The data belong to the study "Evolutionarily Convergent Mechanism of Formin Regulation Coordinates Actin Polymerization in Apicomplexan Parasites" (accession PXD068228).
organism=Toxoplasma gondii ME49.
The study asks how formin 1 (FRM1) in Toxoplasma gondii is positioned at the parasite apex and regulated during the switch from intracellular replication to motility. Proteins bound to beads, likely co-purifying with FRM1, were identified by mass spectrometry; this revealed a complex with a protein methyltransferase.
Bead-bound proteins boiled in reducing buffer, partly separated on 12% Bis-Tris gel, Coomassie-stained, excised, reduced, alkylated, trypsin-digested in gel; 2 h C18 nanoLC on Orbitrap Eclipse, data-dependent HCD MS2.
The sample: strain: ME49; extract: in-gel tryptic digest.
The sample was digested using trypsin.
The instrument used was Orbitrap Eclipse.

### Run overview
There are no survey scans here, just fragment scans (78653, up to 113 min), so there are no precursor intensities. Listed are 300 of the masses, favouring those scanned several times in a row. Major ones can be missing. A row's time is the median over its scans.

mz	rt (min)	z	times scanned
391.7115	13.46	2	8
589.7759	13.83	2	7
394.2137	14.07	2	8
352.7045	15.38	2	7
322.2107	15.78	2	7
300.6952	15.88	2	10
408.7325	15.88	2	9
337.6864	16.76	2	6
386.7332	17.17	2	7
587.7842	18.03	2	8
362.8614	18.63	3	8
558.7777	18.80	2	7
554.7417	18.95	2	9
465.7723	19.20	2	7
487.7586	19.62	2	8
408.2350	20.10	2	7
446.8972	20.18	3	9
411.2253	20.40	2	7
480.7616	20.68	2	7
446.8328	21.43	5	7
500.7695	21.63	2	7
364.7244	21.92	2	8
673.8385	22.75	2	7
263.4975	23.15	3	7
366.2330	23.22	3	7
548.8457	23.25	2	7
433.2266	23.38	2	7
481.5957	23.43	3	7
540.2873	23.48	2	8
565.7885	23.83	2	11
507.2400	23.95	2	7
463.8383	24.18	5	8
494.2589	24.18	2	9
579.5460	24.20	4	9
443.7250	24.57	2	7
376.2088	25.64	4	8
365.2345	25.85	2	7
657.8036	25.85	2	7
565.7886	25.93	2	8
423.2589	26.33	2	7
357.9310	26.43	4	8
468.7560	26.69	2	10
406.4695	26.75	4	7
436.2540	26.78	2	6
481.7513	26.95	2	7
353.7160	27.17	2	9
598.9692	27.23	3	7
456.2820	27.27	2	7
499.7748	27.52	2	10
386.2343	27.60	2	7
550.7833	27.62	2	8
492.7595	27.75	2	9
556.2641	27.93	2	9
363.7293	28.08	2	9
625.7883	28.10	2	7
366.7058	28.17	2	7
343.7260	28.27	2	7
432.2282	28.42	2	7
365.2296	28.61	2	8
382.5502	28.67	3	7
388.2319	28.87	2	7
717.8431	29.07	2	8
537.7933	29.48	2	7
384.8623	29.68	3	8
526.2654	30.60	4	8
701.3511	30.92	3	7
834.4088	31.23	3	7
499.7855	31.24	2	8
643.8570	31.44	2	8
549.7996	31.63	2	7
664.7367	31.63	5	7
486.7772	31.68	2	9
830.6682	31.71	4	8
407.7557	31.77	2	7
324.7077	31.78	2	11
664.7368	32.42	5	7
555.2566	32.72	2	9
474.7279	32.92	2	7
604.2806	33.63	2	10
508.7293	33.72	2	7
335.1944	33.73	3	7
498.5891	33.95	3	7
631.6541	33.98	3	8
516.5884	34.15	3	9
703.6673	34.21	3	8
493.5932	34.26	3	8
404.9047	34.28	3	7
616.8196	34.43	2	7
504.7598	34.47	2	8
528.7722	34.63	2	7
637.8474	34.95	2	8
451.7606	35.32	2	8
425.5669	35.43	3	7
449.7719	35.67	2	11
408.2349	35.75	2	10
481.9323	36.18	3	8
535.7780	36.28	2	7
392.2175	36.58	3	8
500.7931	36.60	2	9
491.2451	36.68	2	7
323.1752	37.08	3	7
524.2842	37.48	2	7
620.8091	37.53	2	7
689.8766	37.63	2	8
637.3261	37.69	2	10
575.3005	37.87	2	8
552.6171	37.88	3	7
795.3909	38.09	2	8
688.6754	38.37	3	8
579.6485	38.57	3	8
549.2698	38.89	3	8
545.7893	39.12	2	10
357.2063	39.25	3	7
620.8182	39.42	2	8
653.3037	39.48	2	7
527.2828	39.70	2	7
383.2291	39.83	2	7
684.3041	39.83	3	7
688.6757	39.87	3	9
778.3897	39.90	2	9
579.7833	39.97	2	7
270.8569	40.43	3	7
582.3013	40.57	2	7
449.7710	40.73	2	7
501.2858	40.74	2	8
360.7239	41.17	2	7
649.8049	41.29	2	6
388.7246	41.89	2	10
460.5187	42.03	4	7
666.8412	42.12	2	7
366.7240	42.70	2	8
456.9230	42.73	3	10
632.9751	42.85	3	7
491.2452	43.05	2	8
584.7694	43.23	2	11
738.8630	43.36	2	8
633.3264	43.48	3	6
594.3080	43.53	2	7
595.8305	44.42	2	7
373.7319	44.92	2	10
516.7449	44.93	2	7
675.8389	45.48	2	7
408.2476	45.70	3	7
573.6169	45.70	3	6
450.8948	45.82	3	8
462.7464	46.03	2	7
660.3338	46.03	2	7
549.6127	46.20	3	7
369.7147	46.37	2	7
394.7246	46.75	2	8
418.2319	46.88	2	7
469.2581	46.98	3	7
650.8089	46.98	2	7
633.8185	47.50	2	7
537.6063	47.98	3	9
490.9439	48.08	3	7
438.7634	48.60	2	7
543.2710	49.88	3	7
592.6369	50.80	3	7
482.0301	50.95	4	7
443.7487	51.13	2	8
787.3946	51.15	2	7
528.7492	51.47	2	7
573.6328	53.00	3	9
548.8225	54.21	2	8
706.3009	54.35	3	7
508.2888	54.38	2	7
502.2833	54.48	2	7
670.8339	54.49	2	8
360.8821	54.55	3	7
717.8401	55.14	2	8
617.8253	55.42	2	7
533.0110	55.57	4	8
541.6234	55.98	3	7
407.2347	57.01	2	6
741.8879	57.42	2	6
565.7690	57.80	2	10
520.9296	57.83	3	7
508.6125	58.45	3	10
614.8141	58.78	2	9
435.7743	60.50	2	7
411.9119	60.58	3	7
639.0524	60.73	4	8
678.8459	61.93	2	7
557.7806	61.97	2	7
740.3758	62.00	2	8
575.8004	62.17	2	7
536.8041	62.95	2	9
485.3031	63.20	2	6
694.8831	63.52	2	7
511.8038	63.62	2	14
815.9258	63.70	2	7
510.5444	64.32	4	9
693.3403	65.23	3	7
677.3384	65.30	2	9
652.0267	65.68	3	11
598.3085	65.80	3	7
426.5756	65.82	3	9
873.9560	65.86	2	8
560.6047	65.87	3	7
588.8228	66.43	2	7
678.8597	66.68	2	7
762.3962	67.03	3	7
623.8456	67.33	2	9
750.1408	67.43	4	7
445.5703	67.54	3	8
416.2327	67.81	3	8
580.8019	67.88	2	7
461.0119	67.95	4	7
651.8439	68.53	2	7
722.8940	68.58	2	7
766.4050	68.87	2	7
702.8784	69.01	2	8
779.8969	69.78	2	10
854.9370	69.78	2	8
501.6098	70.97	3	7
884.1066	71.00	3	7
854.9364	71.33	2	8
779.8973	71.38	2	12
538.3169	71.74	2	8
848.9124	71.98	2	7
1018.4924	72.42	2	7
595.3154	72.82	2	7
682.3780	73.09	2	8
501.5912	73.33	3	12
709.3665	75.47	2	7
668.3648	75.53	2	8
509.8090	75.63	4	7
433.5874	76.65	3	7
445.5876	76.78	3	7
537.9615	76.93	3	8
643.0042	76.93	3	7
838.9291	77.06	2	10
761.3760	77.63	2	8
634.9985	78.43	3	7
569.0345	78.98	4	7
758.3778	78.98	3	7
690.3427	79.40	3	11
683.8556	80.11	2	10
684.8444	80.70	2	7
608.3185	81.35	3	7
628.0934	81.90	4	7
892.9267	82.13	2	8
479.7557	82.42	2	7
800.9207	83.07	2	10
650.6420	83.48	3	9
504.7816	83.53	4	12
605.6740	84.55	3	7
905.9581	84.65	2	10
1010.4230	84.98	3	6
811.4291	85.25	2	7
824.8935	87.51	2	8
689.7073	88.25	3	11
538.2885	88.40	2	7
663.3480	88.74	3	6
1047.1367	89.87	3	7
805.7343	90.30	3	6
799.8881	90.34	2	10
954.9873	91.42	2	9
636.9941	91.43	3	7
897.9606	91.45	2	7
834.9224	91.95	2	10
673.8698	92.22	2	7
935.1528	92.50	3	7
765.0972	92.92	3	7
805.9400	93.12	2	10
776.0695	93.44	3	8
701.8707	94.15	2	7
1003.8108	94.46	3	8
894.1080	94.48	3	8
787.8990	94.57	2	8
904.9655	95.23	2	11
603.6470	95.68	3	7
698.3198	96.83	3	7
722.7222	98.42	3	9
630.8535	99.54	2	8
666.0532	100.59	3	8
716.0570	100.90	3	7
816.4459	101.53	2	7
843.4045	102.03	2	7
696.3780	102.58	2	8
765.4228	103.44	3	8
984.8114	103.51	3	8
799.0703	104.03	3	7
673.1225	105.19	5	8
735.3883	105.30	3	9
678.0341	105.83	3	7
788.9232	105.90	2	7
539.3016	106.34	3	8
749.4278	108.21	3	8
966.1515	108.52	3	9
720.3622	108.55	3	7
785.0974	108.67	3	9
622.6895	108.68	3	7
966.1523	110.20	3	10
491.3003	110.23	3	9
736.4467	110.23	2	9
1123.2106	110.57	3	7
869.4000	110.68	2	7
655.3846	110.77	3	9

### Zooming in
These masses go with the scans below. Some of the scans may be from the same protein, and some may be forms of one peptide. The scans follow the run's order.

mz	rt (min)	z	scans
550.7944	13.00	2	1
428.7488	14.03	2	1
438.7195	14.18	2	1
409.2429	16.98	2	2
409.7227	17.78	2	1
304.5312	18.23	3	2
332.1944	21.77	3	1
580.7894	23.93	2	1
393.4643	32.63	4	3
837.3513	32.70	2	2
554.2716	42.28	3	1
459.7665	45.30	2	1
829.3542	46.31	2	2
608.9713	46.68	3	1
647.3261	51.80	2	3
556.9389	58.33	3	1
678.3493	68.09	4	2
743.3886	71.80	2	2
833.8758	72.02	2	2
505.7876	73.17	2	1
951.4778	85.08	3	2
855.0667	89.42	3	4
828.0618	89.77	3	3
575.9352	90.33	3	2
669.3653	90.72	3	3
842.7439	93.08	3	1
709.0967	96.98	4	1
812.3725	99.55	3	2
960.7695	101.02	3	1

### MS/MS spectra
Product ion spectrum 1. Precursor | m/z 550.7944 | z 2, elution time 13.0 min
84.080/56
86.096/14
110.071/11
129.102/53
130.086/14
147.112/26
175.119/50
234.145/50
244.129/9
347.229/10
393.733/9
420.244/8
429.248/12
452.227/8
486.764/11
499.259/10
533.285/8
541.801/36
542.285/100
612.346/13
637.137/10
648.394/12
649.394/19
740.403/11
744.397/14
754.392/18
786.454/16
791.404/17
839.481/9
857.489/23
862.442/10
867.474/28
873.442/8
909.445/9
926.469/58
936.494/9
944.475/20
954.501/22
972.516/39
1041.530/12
Explained peaks: y1 175.12, y7 744.40, y8 873.44, y9 944.48, b5 499.26, b6 612.35, b7 740.40, b9 926.47, b9-NH3 909.45, prec-NH3++ 542.29, L/I immonium 86.10
Top candidate: RAEAALQADR - firm, 99%
Source protein: Sas10 C-terminal domain-containing protein (TGME49_316900, S8EQE2)

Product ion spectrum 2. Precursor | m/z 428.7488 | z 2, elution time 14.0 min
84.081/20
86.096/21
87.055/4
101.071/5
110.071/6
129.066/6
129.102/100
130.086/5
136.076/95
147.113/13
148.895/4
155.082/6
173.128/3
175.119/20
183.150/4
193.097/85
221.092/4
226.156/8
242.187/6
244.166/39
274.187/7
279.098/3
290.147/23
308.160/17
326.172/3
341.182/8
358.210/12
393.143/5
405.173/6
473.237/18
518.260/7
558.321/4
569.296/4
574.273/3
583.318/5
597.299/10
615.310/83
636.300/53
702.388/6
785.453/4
Explained peaks: y1 175.12, y2 290.15, y3 405.17, y4 518.26, y5 615.31, y5++ 308.16, b2 242.19, y5-H2O 597.30, internal PID 326.17, K-NH3 immonium 84.08, L/I immonium 86.10
Top candidate: LKPIDDR - firm, 98%
Source protein: Sas10 C-terminal domain-containing protein (TGME49_316900, S8EQE2)

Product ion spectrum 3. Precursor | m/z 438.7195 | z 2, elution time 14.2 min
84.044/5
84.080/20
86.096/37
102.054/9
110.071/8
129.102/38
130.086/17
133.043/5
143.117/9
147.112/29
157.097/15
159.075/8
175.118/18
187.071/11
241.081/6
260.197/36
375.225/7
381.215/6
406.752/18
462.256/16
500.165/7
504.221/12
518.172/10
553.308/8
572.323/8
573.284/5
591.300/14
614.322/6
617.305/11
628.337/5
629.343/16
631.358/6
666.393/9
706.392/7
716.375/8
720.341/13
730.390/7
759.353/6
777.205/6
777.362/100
Explained peaks: y1 147.11, y2 260.20, y3 375.23, y4 462.26, y5 591.30, y6 720.34, y7 777.36, b2 157.10, y1-NH3 130.09, y5-H2O 573.28, y7-H2O 759.35, a2 129.10, internal GE-CO 159.08, internal GE 187.07, E-H2O immonium 84.04, K-NH3 immonium 84.08, L/I immonium 86.10, E immonium 102.05
Top candidate: VGEESDLK - firm, 99%
Source protein: MIF4G domain-containing protein (TGME49_254940, S8GIF7)

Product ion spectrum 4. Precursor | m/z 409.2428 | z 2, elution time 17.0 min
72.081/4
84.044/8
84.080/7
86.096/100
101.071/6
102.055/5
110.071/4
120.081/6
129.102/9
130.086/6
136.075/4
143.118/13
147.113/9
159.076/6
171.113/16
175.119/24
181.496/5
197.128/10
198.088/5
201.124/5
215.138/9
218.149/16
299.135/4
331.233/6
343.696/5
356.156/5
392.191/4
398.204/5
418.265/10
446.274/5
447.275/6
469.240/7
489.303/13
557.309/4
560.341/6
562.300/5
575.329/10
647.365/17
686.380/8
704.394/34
Explained peaks: y1 147.11, y2 218.15, y3 331.23, y4 418.27, y5 489.30, y6 560.34, y7 647.37, y8 704.39, b2 171.11, y1-H2O 129.10, y1-NH3 130.09, y2-NH3 201.12, y8-H2O 686.38, y8-H2O++ 343.70, b6-H2O 469.24, a2 143.12, internal SA 159.08, K-NH3 immonium 84.08, L/I immonium 86.10
Top candidate: LGSAASIAK - firm, 99%
Source protein: Sas10 C-terminal domain-containing protein (TGME49_316900, S8EQE2)

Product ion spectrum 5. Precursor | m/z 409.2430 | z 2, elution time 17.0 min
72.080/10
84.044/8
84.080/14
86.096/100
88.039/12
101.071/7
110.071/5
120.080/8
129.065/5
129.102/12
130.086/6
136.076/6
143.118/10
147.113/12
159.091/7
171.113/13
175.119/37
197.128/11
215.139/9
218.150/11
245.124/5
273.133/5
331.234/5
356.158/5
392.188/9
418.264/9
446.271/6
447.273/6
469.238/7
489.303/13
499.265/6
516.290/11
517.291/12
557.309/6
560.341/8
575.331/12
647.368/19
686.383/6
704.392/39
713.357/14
The same precursor as scan 4 and at about the same time. Recurring here: scan 4's y1, y2, y3, y4, y5, y6, y7 and y8.
Explained peaks: y1 147.11, y2 218.15, y3 331.23, y4 418.26, y5 489.30, y6 560.34, y7 647.37, y8 704.39, b2 171.11, y1-H2O 129.10, y1-NH3 130.09, y8-H2O 686.38, b6-H2O 469.24, a2 143.12, K-NH3 immonium 84.08, L/I immonium 86.10
Top candidate: LGSAASIAK - firm, 99%
Source protein: Sas10 C-terminal domain-containing protein (TGME49_316900, S8EQE2)

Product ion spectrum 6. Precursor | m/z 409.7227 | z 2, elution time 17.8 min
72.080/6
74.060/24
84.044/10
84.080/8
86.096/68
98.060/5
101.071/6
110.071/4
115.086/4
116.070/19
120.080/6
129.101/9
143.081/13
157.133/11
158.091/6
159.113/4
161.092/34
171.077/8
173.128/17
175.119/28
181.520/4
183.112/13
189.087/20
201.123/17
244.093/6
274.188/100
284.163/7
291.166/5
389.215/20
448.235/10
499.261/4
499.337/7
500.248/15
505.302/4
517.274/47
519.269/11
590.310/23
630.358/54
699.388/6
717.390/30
Explained peaks: y1 175.12, y2 274.19, y3 389.22, y4 517.27, y5 630.36, y6 717.39, b2 189.09, y1-NH3 158.09, y4-H2O 499.26, y4-NH3 500.25, b2-H2O 171.08, b3-H2O 284.16, a1 74.06, a2 161.09, internal SL-CO 173.13, internal SL-H2O 183.11, internal SL 201.12, internal QD 244.09, V immonium 72.08, Q-NH3 immonium 84.04, L/I immonium 86.10, Q immonium 101.07
Top candidate: TSLQDVR - firm, 99%
Source protein: Sas10 C-terminal domain-containing protein (TGME49_316900, S8EQE2)

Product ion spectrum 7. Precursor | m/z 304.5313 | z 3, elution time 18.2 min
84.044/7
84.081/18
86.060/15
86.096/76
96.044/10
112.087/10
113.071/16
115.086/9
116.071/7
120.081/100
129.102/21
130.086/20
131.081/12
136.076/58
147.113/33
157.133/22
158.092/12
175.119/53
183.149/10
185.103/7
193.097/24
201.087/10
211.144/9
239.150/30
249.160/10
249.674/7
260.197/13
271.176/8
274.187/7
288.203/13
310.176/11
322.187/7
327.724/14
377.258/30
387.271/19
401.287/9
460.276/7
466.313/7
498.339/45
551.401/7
Explained peaks: y1 175.12, y2 288.20, y3 401.29, y4 498.34, y4++ 249.67, y5++ 327.72, y6++ 377.26, y1-NH3 158.09, y2-NH3 271.18, a2 131.08, internal VRPL 466.31, L/I immonium 86.10, R-NH3 immonium 112.09
Top candidate: GTVRPLLR - firm, 99%
Source protein: Sas10 C-terminal domain-containing protein (TGME49_316900, S8EQE2)

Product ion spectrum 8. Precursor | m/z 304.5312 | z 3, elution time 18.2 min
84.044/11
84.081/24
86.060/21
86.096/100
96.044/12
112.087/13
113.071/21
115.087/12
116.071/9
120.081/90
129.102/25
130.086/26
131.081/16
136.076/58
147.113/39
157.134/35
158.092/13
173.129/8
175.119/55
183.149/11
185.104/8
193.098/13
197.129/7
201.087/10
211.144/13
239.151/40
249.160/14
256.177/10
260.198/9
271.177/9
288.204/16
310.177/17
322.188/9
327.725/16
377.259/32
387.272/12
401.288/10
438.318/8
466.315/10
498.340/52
Same precursor as scan 7 and at about the same time. Shared peaks include scan 7's y1, y2, y3, y4, y5++ and y6++.
Explained peaks: y1 175.12, y2 288.20, y3 401.29, y4 498.34, y5++ 327.73, y6++ 377.26, y1-NH3 158.09, y2-NH3 271.18, a2 131.08, internal VRPL 466.32, L/I immonium 86.10, R-NH3 immonium 112.09
Top candidate: GTVRPLLR - firm, 99%
Source protein: Sas10 C-terminal domain-containing protein (TGME49_316900, S8EQE2)

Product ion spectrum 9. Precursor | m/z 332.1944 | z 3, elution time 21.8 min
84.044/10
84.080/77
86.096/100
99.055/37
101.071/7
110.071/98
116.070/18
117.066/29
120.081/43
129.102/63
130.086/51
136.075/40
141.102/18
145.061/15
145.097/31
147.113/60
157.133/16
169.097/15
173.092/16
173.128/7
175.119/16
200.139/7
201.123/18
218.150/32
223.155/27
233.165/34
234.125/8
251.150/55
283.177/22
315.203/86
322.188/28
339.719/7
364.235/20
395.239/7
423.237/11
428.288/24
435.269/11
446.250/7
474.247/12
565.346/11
Explained peaks: y1 147.11, y2 218.15, y3 315.20, y4 428.29, y5 565.35, y5++ 283.18, y6++ 339.72, b2 145.06, y1-H2O 129.10, y1-NH3 130.09, y2-H2O 200.14, y2-NH3 201.12, a2 117.07, internal PA-CO 141.10, internal TA-CO 145.10, internal PA 169.10, internal TA 173.09, internal LH-CO 223.16, internal LH 251.15, internal ALH 322.19, internal LHL 364.24, internal TALH 423.24, internal ALHL 435.27, K-NH3 immonium 84.08, L/I immonium 86.10, H immonium 110.07
Top candidate: GSTALHLPAK - firm, 99%
Source protein: Sas10 C-terminal domain-containing protein (TGME49_316900, S8EQE2)

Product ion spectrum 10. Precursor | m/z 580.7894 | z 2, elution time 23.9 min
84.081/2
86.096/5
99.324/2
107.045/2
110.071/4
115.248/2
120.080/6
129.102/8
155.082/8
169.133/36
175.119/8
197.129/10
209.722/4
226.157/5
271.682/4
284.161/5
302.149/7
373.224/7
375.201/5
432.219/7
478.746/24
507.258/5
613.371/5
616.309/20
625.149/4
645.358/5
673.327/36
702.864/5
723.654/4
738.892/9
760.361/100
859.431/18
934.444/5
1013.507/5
Explained peaks: y5 375.20, y6 432.22, y8 616.31, y9 673.33, y10 760.36, y11 859.43, y12++ 478.75, y13 1013.51, y13++ 507.26, b3 302.15, y1-H2O 129.10, internal GP 155.08, internal PV-CO 169.13, internal PV 197.13, internal PVS 284.16, K-NH3 immonium 84.08, F immonium 120.08
Top candidate: FGPVSGPSGGGGGK - firm, 99%
Source protein: MIF4G domain-containing protein (TGME49_254940, S8GIF7)

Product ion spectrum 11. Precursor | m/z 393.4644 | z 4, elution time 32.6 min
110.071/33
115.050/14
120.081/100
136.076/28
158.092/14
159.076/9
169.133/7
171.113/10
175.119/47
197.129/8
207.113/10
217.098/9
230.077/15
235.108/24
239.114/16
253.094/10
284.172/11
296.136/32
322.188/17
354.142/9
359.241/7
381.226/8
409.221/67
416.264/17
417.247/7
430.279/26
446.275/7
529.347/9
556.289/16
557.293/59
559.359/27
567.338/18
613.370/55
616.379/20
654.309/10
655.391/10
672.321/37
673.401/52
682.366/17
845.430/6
Explained peaks: y1 175.12, y3 417.25, y5 613.37, b2 239.11, b3 296.14, b4 409.22, y1-NH3 158.09, a4 381.23, internal TDH 354.14, H immonium 110.07
Top candidate: THGIPVTDHPVIER - good, 90%
Source protein: Sas10 C-terminal domain-containing protein (TGME49_316900, S8EQE2)
Another precursor seems to contribute: FDAYDHAALR/3 at m/z 393.52, with y3 359.24, y4 430.28, y5 567.34, y6 682.37, y7 845.43

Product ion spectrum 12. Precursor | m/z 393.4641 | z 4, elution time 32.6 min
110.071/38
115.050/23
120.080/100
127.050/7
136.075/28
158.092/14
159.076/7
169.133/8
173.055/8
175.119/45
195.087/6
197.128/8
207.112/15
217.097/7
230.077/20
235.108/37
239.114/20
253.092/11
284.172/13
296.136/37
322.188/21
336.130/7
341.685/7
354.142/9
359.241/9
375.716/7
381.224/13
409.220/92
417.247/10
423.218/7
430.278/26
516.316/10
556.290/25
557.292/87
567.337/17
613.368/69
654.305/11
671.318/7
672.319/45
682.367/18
Same precursor as scan 11 and at about the same time. The peaks in common include that scan's b2, b3, b4, y1, y3 and y5.
Explained peaks: y1 175.12, y3 417.25, y4 516.32, y5 613.37, y6++ 375.72, b2 239.11, b3 296.14, b4 409.22, y1-NH3 158.09, a4 381.22, internal TDH-H2O 336.13, internal TDH 354.14, H immonium 110.07
Top candidate: THGIPVTDHPVIER - firm, 99%
Source protein: Sas10 C-terminal domain-containing protein (TGME49_316900, S8EQE2)
Another precursor seems to contribute: FDAYDHAALR/3 at m/z 393.52, with y3 359.24, y4 430.28, y5 567.34, y6 682.37

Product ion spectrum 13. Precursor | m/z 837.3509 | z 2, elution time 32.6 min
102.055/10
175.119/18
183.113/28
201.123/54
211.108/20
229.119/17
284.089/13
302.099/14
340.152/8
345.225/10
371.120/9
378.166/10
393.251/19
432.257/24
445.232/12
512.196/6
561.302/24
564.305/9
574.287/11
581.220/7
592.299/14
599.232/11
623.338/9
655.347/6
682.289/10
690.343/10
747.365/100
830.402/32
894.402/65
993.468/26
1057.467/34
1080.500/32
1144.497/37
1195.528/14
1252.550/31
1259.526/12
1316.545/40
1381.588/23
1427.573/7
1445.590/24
Explained peaks: y1 175.12, y3 345.23, y4 432.26, y5 561.30, y6 690.34, y7 747.37, y8 894.40, y9 1057.47, y10 1144.50, y11 1259.53, y12 1316.55, y13 1445.59, b2 229.12, y8-CH4SO 830.40, y9-CH4SO 993.47, y10-CH4SO 1080.50, y11-CH4SO 1195.53, y12-CH4SO 1252.55, y13-CH4SO 1381.59, y13-H2O 1427.57, b2-H2O 211.11, b3-H2O 340.15, b5-H2O 512.20, b6-H2O 599.23, a1 102.06, a2 201.12, internal EGD-H2O 284.09, internal EGD 302.10
Top candidate: EVEGDSYM(ox)GEESGIR - firm, 99%
Source protein: Sas10 C-terminal domain-containing protein (TGME49_316900, S8EQE2)

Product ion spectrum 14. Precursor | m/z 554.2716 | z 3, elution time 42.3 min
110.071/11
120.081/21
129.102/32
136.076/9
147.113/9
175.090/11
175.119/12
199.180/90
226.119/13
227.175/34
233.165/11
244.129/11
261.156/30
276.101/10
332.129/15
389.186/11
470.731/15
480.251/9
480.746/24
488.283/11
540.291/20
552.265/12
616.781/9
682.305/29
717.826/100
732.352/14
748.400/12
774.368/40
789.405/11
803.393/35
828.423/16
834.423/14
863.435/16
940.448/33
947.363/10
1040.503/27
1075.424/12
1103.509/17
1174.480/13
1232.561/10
Explained peaks: y1 147.11, y2 261.16, y4 488.28, y6 732.35, y7 803.39, y8 940.45, y8++ 470.73, y9 1103.51, y9++ 552.27, y10 1232.56, y10++ 616.78, y11++ 682.31, y12++ 717.83, y13++ 774.37, b2 227.18, y1-H2O 129.10, y2-NH3 244.13, b5-H2O 540.29, b9-H2O 1040.50, a2 199.18, internal AME 332.13, H immonium 110.07, Y immonium 136.08
Top candidate: ILAMEYHAEDQVNK - firm, 99%
Source protein: Sas10 C-terminal domain-containing protein (TGME49_316900, S8EQE2)

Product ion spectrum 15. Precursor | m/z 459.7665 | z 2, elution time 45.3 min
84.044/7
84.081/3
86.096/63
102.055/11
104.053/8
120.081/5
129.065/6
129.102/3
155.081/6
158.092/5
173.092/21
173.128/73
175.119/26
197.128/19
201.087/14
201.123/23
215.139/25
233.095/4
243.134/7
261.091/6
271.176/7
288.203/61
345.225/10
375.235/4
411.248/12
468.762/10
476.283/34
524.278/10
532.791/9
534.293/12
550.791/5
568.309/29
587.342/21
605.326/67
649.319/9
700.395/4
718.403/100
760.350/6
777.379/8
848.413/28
Explained peaks: y1 175.12, y2 288.20, y3 375.24, y4 476.28, y5 605.33, y6 718.40, b2 201.12, y1-NH3 158.09, y2-NH3 271.18, y6-H2O 700.40, a2 173.13, internal IE-CO 215.14, internal IE 243.13, E-H2O immonium 84.04, L/I immonium 86.10, E immonium 102.06
Top candidate: SLIETSLR - firm, 99%
Source protein: MIF4G domain-containing protein (TGME49_254940, S8GIF7)

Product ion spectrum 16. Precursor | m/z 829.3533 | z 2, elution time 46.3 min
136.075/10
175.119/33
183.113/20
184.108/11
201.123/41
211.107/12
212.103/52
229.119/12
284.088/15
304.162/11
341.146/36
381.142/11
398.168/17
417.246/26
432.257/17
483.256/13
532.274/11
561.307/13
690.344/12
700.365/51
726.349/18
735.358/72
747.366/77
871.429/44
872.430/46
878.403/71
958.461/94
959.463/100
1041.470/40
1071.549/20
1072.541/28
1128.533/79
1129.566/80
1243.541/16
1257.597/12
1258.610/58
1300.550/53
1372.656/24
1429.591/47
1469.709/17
Against scan 13, the neutral mass is about 16.00 Da lighter. The peaks in common include scan 13's b2, y1, y4, y5, y6 and y7. Shifted by that mass: scan 13's y8 to 878.40, y9 to 1041.47, y11 to 1243.54, y12 to 1300.55, y13 to 1429.59.
Explained peaks: y1 175.12, y4 432.26, y5 561.31, y6 690.34, y7 747.37, y8 878.40, y9 1041.47, y11 1243.54, y12 1300.55, y13 1429.59, b2 229.12, b2-H2O 211.11, a2 201.12, Y immonium 136.08
Top candidate: EVEGDSYMGEESGIR - firm, 99%
Source protein: Sas10 C-terminal domain-containing protein (TGME49_316900, S8EQE2)

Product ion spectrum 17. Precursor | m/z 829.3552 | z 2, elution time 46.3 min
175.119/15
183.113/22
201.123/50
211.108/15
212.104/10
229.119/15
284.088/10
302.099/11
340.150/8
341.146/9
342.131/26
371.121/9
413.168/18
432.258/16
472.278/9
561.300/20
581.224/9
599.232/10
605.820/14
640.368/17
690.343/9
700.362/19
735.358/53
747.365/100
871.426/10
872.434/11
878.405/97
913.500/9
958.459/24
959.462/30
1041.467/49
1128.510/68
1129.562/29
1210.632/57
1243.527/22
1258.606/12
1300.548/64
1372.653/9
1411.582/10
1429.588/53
The same precursor as scan 16 and at about the same time. The peaks in common include scan 16's y5, y6, y7, y8, y9, y11, y12 and y13.
Explained peaks: y1 175.12, y4 432.26, y5 561.30, y6 690.34, y7 747.37, y8 878.41, y9 1041.47, y10 1128.51, y11 1243.53, y12 1300.55, y13 1429.59, b2 229.12, y13-H2O 1411.58, b2-H2O 211.11, b3-H2O 340.15, b6-H2O 599.23, a2 201.12, internal EGD-H2O 284.09, internal EGD 302.10
Top candidate: EVEGDSYMGEESGIR - firm, 99%
Source protein: Sas10 C-terminal domain-containing protein (TGME49_316900, S8EQE2)

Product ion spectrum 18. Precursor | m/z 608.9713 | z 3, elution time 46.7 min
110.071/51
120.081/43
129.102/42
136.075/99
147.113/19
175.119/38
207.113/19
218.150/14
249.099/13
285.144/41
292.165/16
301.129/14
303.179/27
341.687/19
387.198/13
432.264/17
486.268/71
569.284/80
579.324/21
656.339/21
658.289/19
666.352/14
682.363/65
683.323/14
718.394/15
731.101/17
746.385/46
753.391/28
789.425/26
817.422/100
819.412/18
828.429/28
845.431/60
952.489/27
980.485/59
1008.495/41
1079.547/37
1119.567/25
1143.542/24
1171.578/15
Explained peaks: y1 175.12, y2 303.18, y4 569.28, y4++ 285.14, y5 682.36, y5++ 341.69, y6 845.43, y7 1008.50, b3 387.20, b4 486.27, b5++ 292.17, b6 746.39, b7 817.42, b8 980.49, b9 1143.54, a6 718.39, a7 789.43, a8 952.49, internal PYAYY 658.29, H immonium 110.07, Y immonium 136.08
Top candidate: RTEVPYAYYLHEQR - firm, 99%
Source protein: MIF4G domain-containing protein (TGME49_254940, S8GIF7)

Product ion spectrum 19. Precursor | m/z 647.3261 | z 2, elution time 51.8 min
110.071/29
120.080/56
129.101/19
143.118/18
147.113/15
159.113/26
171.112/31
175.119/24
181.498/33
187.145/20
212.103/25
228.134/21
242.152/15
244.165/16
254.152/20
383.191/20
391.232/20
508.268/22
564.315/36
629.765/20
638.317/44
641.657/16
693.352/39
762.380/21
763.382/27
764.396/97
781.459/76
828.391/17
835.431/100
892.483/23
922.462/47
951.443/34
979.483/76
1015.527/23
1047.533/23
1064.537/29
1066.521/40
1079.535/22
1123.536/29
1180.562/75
Explained peaks: y1 175.12, y4 564.32, y5 693.35, y6 764.40, y7 835.43, y8 922.46, y9 979.48, y10 1066.52, y11 1123.54, y12 1180.56, b2 171.11, b3 228.13, a2 143.12, prec-H2O++ 638.32, F immonium 120.08
Top candidate: LGGSGSAAEEFIR - firm, 99%
Source protein: Sas10 C-terminal domain-containing protein (TGME49_316900, S8EQE2)

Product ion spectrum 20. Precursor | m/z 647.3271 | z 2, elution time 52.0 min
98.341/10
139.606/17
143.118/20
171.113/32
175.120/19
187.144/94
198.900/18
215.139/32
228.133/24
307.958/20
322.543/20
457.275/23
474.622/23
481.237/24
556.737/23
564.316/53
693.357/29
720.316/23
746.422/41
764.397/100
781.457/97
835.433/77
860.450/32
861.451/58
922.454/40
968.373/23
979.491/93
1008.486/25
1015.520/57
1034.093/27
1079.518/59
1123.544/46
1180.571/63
The same precursor as scan 19 and at about the same time. Shared peaks include that scan's y4, y5, y6, y7, y8, y9, y11 and y12.
Explained peaks: y1 175.12, y4 564.32, y5 693.36, y6 764.40, y7 835.43, y8 922.45, y9 979.49, y11 1123.54, y12 1180.57, b2 171.11, b3 228.13, y9-H2O++ 481.24, a2 143.12
Top candidate: LGGSGSAAEEFIR - firm, 99%
Source protein: Sas10 C-terminal domain-containing protein (TGME49_316900, S8EQE2)

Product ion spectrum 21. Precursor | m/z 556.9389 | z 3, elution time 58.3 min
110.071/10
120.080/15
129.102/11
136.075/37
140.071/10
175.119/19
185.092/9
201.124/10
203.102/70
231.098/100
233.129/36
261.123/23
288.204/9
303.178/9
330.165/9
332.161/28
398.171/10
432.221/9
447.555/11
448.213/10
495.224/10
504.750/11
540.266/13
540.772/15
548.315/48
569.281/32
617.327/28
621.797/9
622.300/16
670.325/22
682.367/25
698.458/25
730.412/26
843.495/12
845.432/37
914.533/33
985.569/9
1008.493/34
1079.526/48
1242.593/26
Relative to scan 18, the neutral mass is about 156.10 Da lighter. Shared peaks include scan 18's y1, y2, y4, y5, y6 and y7. Moved by the same mass: scan 18's b3 to 231.10 (b2 here), b4 to 330.17 (b3 here).
Explained peaks: y1 175.12, y2 303.18, y3 432.22, y4 569.28, y5 682.37, y6 845.43, y7 1008.49, y7++ 504.75, y8 1079.53, y8++ 540.27, y9 1242.59, y9++ 621.80, y10++ 670.33, b2 231.10, b3 330.17, a2 203.10, internal PY-CO 233.13, internal PY 261.12, internal PYA 332.16, internal YAY 398.17, internal PYAY 495.22, H immonium 110.07, Y immonium 136.08, y8++ isotope 540.77
Top candidate: TEVPYAYYLHEQR - firm, 99%
Source protein: MIF4G domain-containing protein (TGME49_254940, S8GIF7)
Another precursor seems to contribute: QAALLEAELR/2 at m/z 557.32, with y2 288.20, y5 617.33, y6 730.41, y7 843.50, y8 914.53, y9 985.57

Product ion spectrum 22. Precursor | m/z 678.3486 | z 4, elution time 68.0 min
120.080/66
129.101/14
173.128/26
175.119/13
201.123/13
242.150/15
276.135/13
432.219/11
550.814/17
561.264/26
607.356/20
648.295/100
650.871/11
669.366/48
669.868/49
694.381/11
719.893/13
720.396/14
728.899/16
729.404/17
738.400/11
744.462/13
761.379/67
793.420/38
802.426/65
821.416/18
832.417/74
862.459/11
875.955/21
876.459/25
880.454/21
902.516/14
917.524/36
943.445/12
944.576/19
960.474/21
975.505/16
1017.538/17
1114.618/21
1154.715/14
Explained peaks: y1 175.12, y3 432.22, y4 561.26, y5 648.30, y6 761.38, y7 832.42, y8 960.47, y23+++ 880.45, b10++ 550.81, b11++ 607.36, b12++ 650.87, b13++ 694.38, b15++ 802.43, b16++ 875.96, b18++ 975.51, y8-NH3 943.45, b14-H2O++ 728.90, b15-H2O++ 793.42, internal LS-CO 173.13, internal LS 201.12, internal FQ 276.14, F immonium 120.08, b14-H2O++ isotope 729.40, b16++ isotope 876.46
Top candidate: AKETAHVHLLLSSSEFQALSEQER - firm, 99%
Source protein: Sas10 C-terminal domain-containing protein (TGME49_316900, S8EQE2)

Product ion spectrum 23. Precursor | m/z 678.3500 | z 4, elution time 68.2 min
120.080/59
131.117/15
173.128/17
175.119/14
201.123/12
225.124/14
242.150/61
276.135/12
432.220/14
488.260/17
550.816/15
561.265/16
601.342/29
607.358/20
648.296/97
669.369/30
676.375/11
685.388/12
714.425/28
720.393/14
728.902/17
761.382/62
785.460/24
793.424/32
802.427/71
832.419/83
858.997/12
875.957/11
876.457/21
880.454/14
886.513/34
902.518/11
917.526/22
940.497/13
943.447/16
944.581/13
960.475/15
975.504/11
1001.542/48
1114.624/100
The same precursor as scan 22 and at about the same time. Shared peaks include that scan's y1, y3, y4, y5, y6, y7, y8 and y23+++.
Explained peaks: y1 175.12, y3 432.22, y4 561.27, y5 648.30, y6 761.38, y7 832.42, y8 960.48, y23+++ 880.45, b10++ 550.82, b11++ 607.36, b15++ 802.43, b16++ 875.96, b18++ 975.50, y8-NH3 943.45, b13-H2O++ 685.39, b14-H2O++ 728.90, b15-H2O++ 793.42, internal LS-CO 173.13, internal LS 201.12, internal FQ 276.14, F immonium 120.08, b16++ isotope 876.46
Top candidate: AKETAHVHLLLSSSEFQALSEQER - good, 90%
Source protein: Sas10 C-terminal domain-containing protein (TGME49_316900, S8EQE2)
Another precursor seems to contribute: LQLDTAIIQQGR/2 at m/z 678.39, with b2 242.15, y4 488.26, y5 601.34, y6 714.43, y7 785.46, y8 886.51, y9 1001.54, y10 1114.62

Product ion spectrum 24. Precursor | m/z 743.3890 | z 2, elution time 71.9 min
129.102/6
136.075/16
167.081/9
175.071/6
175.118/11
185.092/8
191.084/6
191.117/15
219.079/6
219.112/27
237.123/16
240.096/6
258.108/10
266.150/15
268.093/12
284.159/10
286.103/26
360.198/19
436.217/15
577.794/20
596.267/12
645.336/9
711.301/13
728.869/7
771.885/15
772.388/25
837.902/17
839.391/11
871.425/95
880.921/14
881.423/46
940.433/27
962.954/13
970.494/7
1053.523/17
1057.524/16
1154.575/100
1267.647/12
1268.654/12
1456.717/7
Explained peaks: y1 175.12, y3 360.20, y6 645.34, y8 871.43, y8++ 436.22, y9 970.49, y10 1057.52, y11 1154.58, y11++ 577.79, b2 219.11, a2 191.12, internal PS-H2O 167.08, internal PS 185.09, internal PSV-H2O 266.15, internal PSV 284.16
Top candidate: AFIPSVPEAVDGQR - firm, 99%
Source protein: Sas10 C-terminal domain-containing protein (TGME49_316900, S8EQE2)

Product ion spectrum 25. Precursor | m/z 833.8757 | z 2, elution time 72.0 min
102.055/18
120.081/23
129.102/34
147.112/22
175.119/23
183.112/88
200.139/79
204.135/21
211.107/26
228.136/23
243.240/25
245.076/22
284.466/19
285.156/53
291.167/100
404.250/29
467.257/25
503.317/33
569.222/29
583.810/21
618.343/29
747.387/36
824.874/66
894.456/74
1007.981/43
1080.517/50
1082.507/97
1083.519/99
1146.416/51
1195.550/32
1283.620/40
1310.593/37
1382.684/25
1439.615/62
Explained peaks: y1 147.11, y2 204.14, y3 291.17, y4 404.25, y5 503.32, y6 618.34, y7 747.39, y8 894.46, y10 1080.52, y11 1195.55, y13 1439.62, b2 228.14, y1-H2O 129.10, b2-NH3 211.11, b5-H2O 569.22, b10-H2O 1146.42, a2 200.14, prec-H2O++ 824.87, internal ED 245.08, E immonium 102.06, F immonium 120.08
Top candidate: QVEDDGEFEDVLSGK - firm, 99%
Source protein: Sas10 C-terminal domain-containing protein (TGME49_316900, S8EQE2)

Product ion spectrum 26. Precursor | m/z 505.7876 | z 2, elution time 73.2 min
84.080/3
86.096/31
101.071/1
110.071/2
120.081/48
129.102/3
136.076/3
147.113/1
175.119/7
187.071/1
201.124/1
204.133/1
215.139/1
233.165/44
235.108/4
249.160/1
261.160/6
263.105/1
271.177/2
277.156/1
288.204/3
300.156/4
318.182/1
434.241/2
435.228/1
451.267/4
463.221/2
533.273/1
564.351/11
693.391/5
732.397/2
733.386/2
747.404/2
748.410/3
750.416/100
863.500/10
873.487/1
Explained peaks: y1 175.12, y2 288.20, y3 451.27, y4 564.35, y5 693.39, y6 750.42, y7 863.50, b2 261.16, b3 318.18, y2-NH3 271.18, y3-NH3 434.24, y6-NH3 733.39, a2 233.17, internal GE 187.07, internal LY-CO 249.16, internal LY 277.16, internal IGE 300.16, internal GELY 463.22, L/I immonium 86.10, F immonium 120.08, Y immonium 136.08
Top candidate: FIGELYLR - firm, 99%
Source protein: MIF4G domain-containing protein (TGME49_254940, S8GIF7)

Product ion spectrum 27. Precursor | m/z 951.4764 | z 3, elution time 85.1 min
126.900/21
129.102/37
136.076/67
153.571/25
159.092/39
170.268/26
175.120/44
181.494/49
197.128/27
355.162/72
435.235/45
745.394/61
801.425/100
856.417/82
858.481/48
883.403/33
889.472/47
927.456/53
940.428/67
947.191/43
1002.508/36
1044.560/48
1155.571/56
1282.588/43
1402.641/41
Explained peaks: y1 175.12, y6 745.39, y7 858.48, y8 1044.56, b8 856.42, b9 927.46, b12 1282.59, W immonium 159.09
Top candidate: AVREEVGDAPEEVGLEQWIQVQQSR - good, 90%
Source protein: Sas10 C-terminal domain-containing protein (TGME49_316900, S8EQE2)

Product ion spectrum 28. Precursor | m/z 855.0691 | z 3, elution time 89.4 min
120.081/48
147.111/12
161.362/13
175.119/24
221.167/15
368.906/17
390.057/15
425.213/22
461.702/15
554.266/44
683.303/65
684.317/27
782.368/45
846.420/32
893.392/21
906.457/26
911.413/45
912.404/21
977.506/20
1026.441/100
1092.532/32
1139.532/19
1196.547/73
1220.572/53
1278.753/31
Explained peaks: y1 175.12, y3 425.21, y4 554.27, y5 683.30, y6 782.37, y7 911.41, y8 1026.44, y9 1139.53, y10 1196.55, b8 906.46, b9 977.51, b10 1092.53, b11 1220.57, b12++ 684.32, y7-H2O 893.39, F immonium 120.08
Top candidate: KGTLFETEADQFGLDEVEESYR - firm, 99%
Source protein: Sas10 C-terminal domain-containing protein (TGME49_316900, S8EQE2)

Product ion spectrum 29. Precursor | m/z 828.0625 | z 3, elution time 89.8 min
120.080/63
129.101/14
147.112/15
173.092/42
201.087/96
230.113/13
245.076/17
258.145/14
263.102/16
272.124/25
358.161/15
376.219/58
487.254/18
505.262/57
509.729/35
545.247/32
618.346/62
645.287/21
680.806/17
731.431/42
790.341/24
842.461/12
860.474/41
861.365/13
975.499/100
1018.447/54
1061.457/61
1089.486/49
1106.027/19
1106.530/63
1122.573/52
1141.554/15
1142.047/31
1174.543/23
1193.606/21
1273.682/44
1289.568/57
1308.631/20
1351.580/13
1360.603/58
Explained peaks: y1 147.11, y3 376.22, y4 505.26, y5 618.35, y6 731.43, y7 860.47, y8 975.50, y9 1122.57, y10 1193.61, y11 1308.63, y18++ 1106.03, y19++ 1141.55, b2 201.09, b3 272.12, b9 1061.46, b10 1174.54, b11 1289.57, b11++ 645.29, b12 1360.60, b12++ 680.81, y1-H2O 129.10, y2-NH3 258.15, y4-H2O 487.25, y7-H2O 842.46, a2 173.09, internal TQ 230.11, internal ED 245.08, internal FD 263.10, internal EDL 358.16, internal PYREED 790.34, F immonium 120.08, y19++ isotope 1142.05
Top candidate: AEAPYREEDLDAFDELLETQK - firm, 99%
Source protein: Sas10 C-terminal domain-containing protein (TGME49_316900, S8EQE2)

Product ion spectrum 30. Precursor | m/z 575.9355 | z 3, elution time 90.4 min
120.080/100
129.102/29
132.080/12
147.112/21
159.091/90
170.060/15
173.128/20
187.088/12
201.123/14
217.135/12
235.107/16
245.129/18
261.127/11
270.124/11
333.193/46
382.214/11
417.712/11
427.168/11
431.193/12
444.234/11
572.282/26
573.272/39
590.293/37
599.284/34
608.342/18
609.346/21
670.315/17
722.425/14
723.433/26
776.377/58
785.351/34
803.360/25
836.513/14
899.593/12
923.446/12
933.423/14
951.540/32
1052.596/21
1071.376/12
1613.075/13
Explained peaks: y1 147.11, y2 333.19, y4 590.29, y5 776.38, y6 923.45, b3++ 187.09, b7 803.36, y1-H2O 129.10, y4-H2O 572.28, y4-NH3 573.27, b5-H2O 599.28, b6-H2O 670.32, b7-H2O 785.35, internal PF-CO 217.14, internal PF 245.13, internal PFAD 431.19, F immonium 120.08, W immonium 159.09
Top candidate: EDKPFADFWQEWK - firm, 99%
Source protein: MIF4G domain-containing protein (TGME49_254940, S8GIF7)

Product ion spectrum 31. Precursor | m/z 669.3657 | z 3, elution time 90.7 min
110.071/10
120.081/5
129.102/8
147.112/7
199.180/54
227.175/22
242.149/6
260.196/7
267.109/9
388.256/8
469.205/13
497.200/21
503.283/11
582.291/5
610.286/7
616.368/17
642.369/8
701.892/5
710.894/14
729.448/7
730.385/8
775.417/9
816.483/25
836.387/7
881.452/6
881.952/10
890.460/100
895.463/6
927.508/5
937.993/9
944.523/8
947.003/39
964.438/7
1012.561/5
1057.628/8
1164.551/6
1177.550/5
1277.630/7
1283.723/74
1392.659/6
Explained peaks: y1 147.11, y2 260.20, y3 388.26, y4 503.28, y5 616.37, y6 729.45, y7 816.48, y9 1057.63, y11 1283.72, y11++ 642.37, y12++ 710.89, y13++ 775.42, y15++ 890.46, y16++ 947.00, b2 227.18, b11 1277.63, y1-H2O 129.10, y8-NH3 927.51, y12-H2O++ 701.89, y15-H2O++ 881.45, y15-NH3++ 881.95, y16-H2O++ 937.99, a2 199.18, internal LQ 242.15, internal EH 267.11, internal TEEH 497.20, H immonium 110.07
Top candidate: ILTEEHPELQSLLDQLK - firm, 99%
Source protein: Sas10 C-terminal domain-containing protein (TGME49_316900, S8EQE2)

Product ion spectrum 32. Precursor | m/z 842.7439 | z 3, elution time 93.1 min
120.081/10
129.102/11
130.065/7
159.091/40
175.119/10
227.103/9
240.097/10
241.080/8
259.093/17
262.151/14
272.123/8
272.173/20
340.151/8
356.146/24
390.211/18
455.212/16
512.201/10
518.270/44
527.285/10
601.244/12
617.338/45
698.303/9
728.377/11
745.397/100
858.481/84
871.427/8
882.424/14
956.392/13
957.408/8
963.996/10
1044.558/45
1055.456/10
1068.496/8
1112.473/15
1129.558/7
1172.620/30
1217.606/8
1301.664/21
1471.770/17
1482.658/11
Relative to scan 27, the neutral mass is about 326.20 Da lighter. Shared peaks include scan 27's y1, y6, y7 and y8. Moved by the same mass: scan 27's b9 to 601.24 (b6 here), b12 to 956.39 (b9 here).
Explained peaks: y1 175.12, y2 262.15, y3 390.21, y4 518.27, y5 617.34, y6 745.40, y7 858.48, y8 1044.56, y9 1172.62, y10 1301.66, y12 1471.77, b2 259.09, b6 601.24, b7 698.30, b9 956.39, b10 1055.46, b11 1112.47, b14 1482.66, y6-NH3 728.38, b2-H2O 241.08, b3-H2O 340.15, b5-H2O 512.20, internal PE 227.10, internal VGD 272.12, internal PEE 356.15, internal PEEV 455.21, W immonium 159.09
Top candidate: EEVGDAPEEVGLEQWIQVQQSR - firm, 99%
Source protein: Sas10 C-terminal domain-containing protein (TGME49_316900, S8EQE2)

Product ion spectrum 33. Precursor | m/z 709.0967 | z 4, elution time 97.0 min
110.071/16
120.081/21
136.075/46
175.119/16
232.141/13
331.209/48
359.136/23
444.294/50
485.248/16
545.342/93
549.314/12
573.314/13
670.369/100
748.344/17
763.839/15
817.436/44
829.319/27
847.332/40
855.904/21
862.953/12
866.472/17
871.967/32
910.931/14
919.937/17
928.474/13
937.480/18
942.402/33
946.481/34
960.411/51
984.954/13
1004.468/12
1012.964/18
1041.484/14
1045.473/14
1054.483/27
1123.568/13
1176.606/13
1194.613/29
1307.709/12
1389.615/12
Explained peaks: y1 175.12, y2 232.14, y3 331.21, y4 444.29, y5 545.34, y8 866.47, y10 1123.57, y11 1194.61, y12 1307.71, y17++ 871.97, y18++ 937.48, b7 847.33, b8 960.41, b13 1389.62, b14++ 763.84, b16++ 855.90, b17++ 919.94, b19++ 1012.96, y11-H2O 1176.61, y17-H2O++ 862.95, y18-H2O++ 928.47, b7-H2O 829.32, b8-H2O 942.40, b17-H2O++ 910.93, b20-H2O++ 1054.48, H immonium 110.07, Y immonium 136.08
Top candidate: EDAMRDELMGGAIHLAQEGTYTIVGR - firm, 99%
Source protein: MIF4G domain-containing protein (TGME49_254940, S8GIF7)

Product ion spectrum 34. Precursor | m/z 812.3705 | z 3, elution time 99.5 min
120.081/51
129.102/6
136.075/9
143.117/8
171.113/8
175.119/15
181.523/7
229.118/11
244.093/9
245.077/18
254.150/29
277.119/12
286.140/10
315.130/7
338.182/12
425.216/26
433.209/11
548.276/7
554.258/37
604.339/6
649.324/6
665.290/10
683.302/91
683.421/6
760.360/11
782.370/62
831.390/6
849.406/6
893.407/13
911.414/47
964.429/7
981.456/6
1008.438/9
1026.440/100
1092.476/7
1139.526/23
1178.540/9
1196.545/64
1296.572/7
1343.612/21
Compared with scan 28, this peptide measures about 128.10 Da lighter. The peaks in common include that scan's y3, y4, y5, y6, y7, y8, y9 and y10. Shifted by that mass: scan 28's b9 to 849.41 (b8 here), b10 to 964.43 (b9 here).
Explained peaks: y1 175.12, y2 338.18, y3 425.22, y4 554.26, y5 683.30, y6 782.37, y7 911.41, y8 1026.44, y9 1139.53, y10 1196.55, y11 1343.61, b5 548.28, b6 649.32, b8 849.41, b9 964.43, b12 1296.57, y5-H2O 665.29, y7-H2O 893.41, y8-H2O 1008.44, y10-H2O 1178.54, b3-H2O 254.15, b7-H2O 760.36, b8-H2O 831.39, internal GL-CO 143.12, internal GL 171.11, internal LD 229.12, internal DQ 244.09, internal DE 245.08, internal FE 277.12, internal GLD 286.14, internal ADQ 315.13, internal FGLD 433.21, F immonium 120.08, Y immonium 136.08
Top candidate: GTLFETEADQFGLDEVEESYR - firm, 99%
Source protein: Sas10 C-terminal domain-containing protein (TGME49_316900, S8EQE2)

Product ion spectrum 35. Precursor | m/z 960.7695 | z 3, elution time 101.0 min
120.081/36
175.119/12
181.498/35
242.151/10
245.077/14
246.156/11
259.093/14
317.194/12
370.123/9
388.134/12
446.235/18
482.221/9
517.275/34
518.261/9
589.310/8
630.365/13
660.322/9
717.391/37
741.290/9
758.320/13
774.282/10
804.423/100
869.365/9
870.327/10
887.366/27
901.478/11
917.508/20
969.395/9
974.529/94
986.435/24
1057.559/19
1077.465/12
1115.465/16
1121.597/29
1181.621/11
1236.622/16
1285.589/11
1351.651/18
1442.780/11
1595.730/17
Explained peaks: y1 175.12, y2 246.16, y3 317.19, y4 446.24, y5 517.28, y6 630.37, y7 717.39, y8 804.42, y9 917.51, y10 974.53, y11 1121.60, y12 1236.62, y13 1351.65, y15 1595.73, b2 242.15, b6 758.32, b7 887.37, b8 986.44, b9 1115.47, b11 1285.59, b4-H2O 482.22, b6-NH3 741.29, internal DE 245.08, internal EE 259.09, internal EEE-H2O 370.12, internal EEE 388.13, F immonium 120.08
Top candidate: QIEEEEEVEGLDEDDFGLSSLAEAAR - firm, 99%
Source protein: Sas10 C-terminal domain-containing protein (TGME49_316900, S8EQE2)

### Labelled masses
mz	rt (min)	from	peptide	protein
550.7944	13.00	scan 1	RAEAALQADR	Sas10 C-terminal domain-containing protein (S8EQE2)
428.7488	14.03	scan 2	LKPIDDR	Sas10 C-terminal domain-containing protein (S8EQE2)
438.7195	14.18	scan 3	VGEESDLK	MIF4G domain-containing protein (S8GIF7)
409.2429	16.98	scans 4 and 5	LGSAASIAK	Sas10 C-terminal domain-containing protein (S8EQE2)
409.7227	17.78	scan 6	TSLQDVR	Sas10 C-terminal domain-containing protein (S8EQE2)
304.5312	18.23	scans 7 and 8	GTVRPLLR	Sas10 C-terminal domain-containing protein (S8EQE2)
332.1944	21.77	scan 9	GSTALHLPAK	Sas10 C-terminal domain-containing protein (S8EQE2)
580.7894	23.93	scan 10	FGPVSGPSGGGGGK	MIF4G domain-containing protein (S8GIF7)
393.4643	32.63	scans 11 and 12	THGIPVTDHPVIER	Sas10 C-terminal domain-containing protein (S8EQE2)
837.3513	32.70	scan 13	EVEGDSYM(ox)GEESGIR	Sas10 C-terminal domain-containing protein (S8EQE2)
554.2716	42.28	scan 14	ILAMEYHAEDQVNK	Sas10 C-terminal domain-containing protein (S8EQE2)
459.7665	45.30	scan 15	SLIETSLR	MIF4G domain-containing protein (S8GIF7)
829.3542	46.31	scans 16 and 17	EVEGDSYMGEESGIR	Sas10 C-terminal domain-containing protein (S8EQE2)
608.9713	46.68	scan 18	RTEVPYAYYLHEQR	MIF4G domain-containing protein (S8GIF7)
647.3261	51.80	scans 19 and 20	LGGSGSAAEEFIR	Sas10 C-terminal domain-containing protein (S8EQE2)
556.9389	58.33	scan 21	TEVPYAYYLHEQR	MIF4G domain-containing protein (S8GIF7)
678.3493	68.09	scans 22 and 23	AKETAHVHLLLSSSEFQALSEQER	Sas10 C-terminal domain-containing protein (S8EQE2)
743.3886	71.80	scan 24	AFIPSVPEAVDGQR	Sas10 C-terminal domain-containing protein (S8EQE2)
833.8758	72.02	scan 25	QVEDDGEFEDVLSGK	Sas10 C-terminal domain-containing protein (S8EQE2)
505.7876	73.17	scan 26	FIGELYLR	MIF4G domain-containing protein (S8GIF7)
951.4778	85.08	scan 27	AVREEVGDAPEEVGLEQWIQVQQSR	Sas10 C-terminal domain-containing protein (S8EQE2)
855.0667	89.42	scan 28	KGTLFETEADQFGLDEVEESYR	Sas10 C-terminal domain-containing protein (S8EQE2)
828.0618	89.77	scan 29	AEAPYREEDLDAFDELLETQK	Sas10 C-terminal domain-containing protein (S8EQE2)
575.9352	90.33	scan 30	EDKPFADFWQEWK	MIF4G domain-containing protein (S8GIF7)
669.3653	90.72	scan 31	ILTEEHPELQSLLDQLK	Sas10 C-terminal domain-containing protein (S8EQE2)
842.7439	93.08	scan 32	EEVGDAPEEVGLEQWIQVQQSR	Sas10 C-terminal domain-containing protein (S8EQE2)
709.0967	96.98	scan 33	EDAMRDELMGGAIHLAQEGTYTIVGR	MIF4G domain-containing protein (S8GIF7)
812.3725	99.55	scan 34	GTLFETEADQFGLDEVEESYR	Sas10 C-terminal domain-containing protein (S8EQE2)
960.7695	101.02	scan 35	QIEEEEEVEGLDEDDFGLSSLAEAAR	Sas10 C-terminal domain-containing protein (S8EQE2)

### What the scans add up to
- Scans 1, 2, 4, 5, 6, 7, 8, 9, 11, 12, 13, 14, 16, 17, 19, 20, 22, 23, 24, 25, 27, 28, 29, 31, 32, 34 and 35: 20 peptides of Sas10 C-terminal domain-containing protein (TGME49_316900, S8EQE2). These scans cover residues 25-34, 41-62, 69-81, 174-199, 242-265, 268-299, 337-350, 361-367, 448-461, 485-518, 615-624, 652-666, 680-700, 716-729 and 776-790 of its 800 residues.
- Scans 3, 10, 15, 18, 21, 26, 30 and 33: 8 peptides of MIF4G domain-containing protein (TGME49_254940, S8GIF7). These scans cover residues 3261-3268, 3376-3415, 3581-3594, 3644-3656, 3783-3790 and 3796-3803 of its 3822 residues.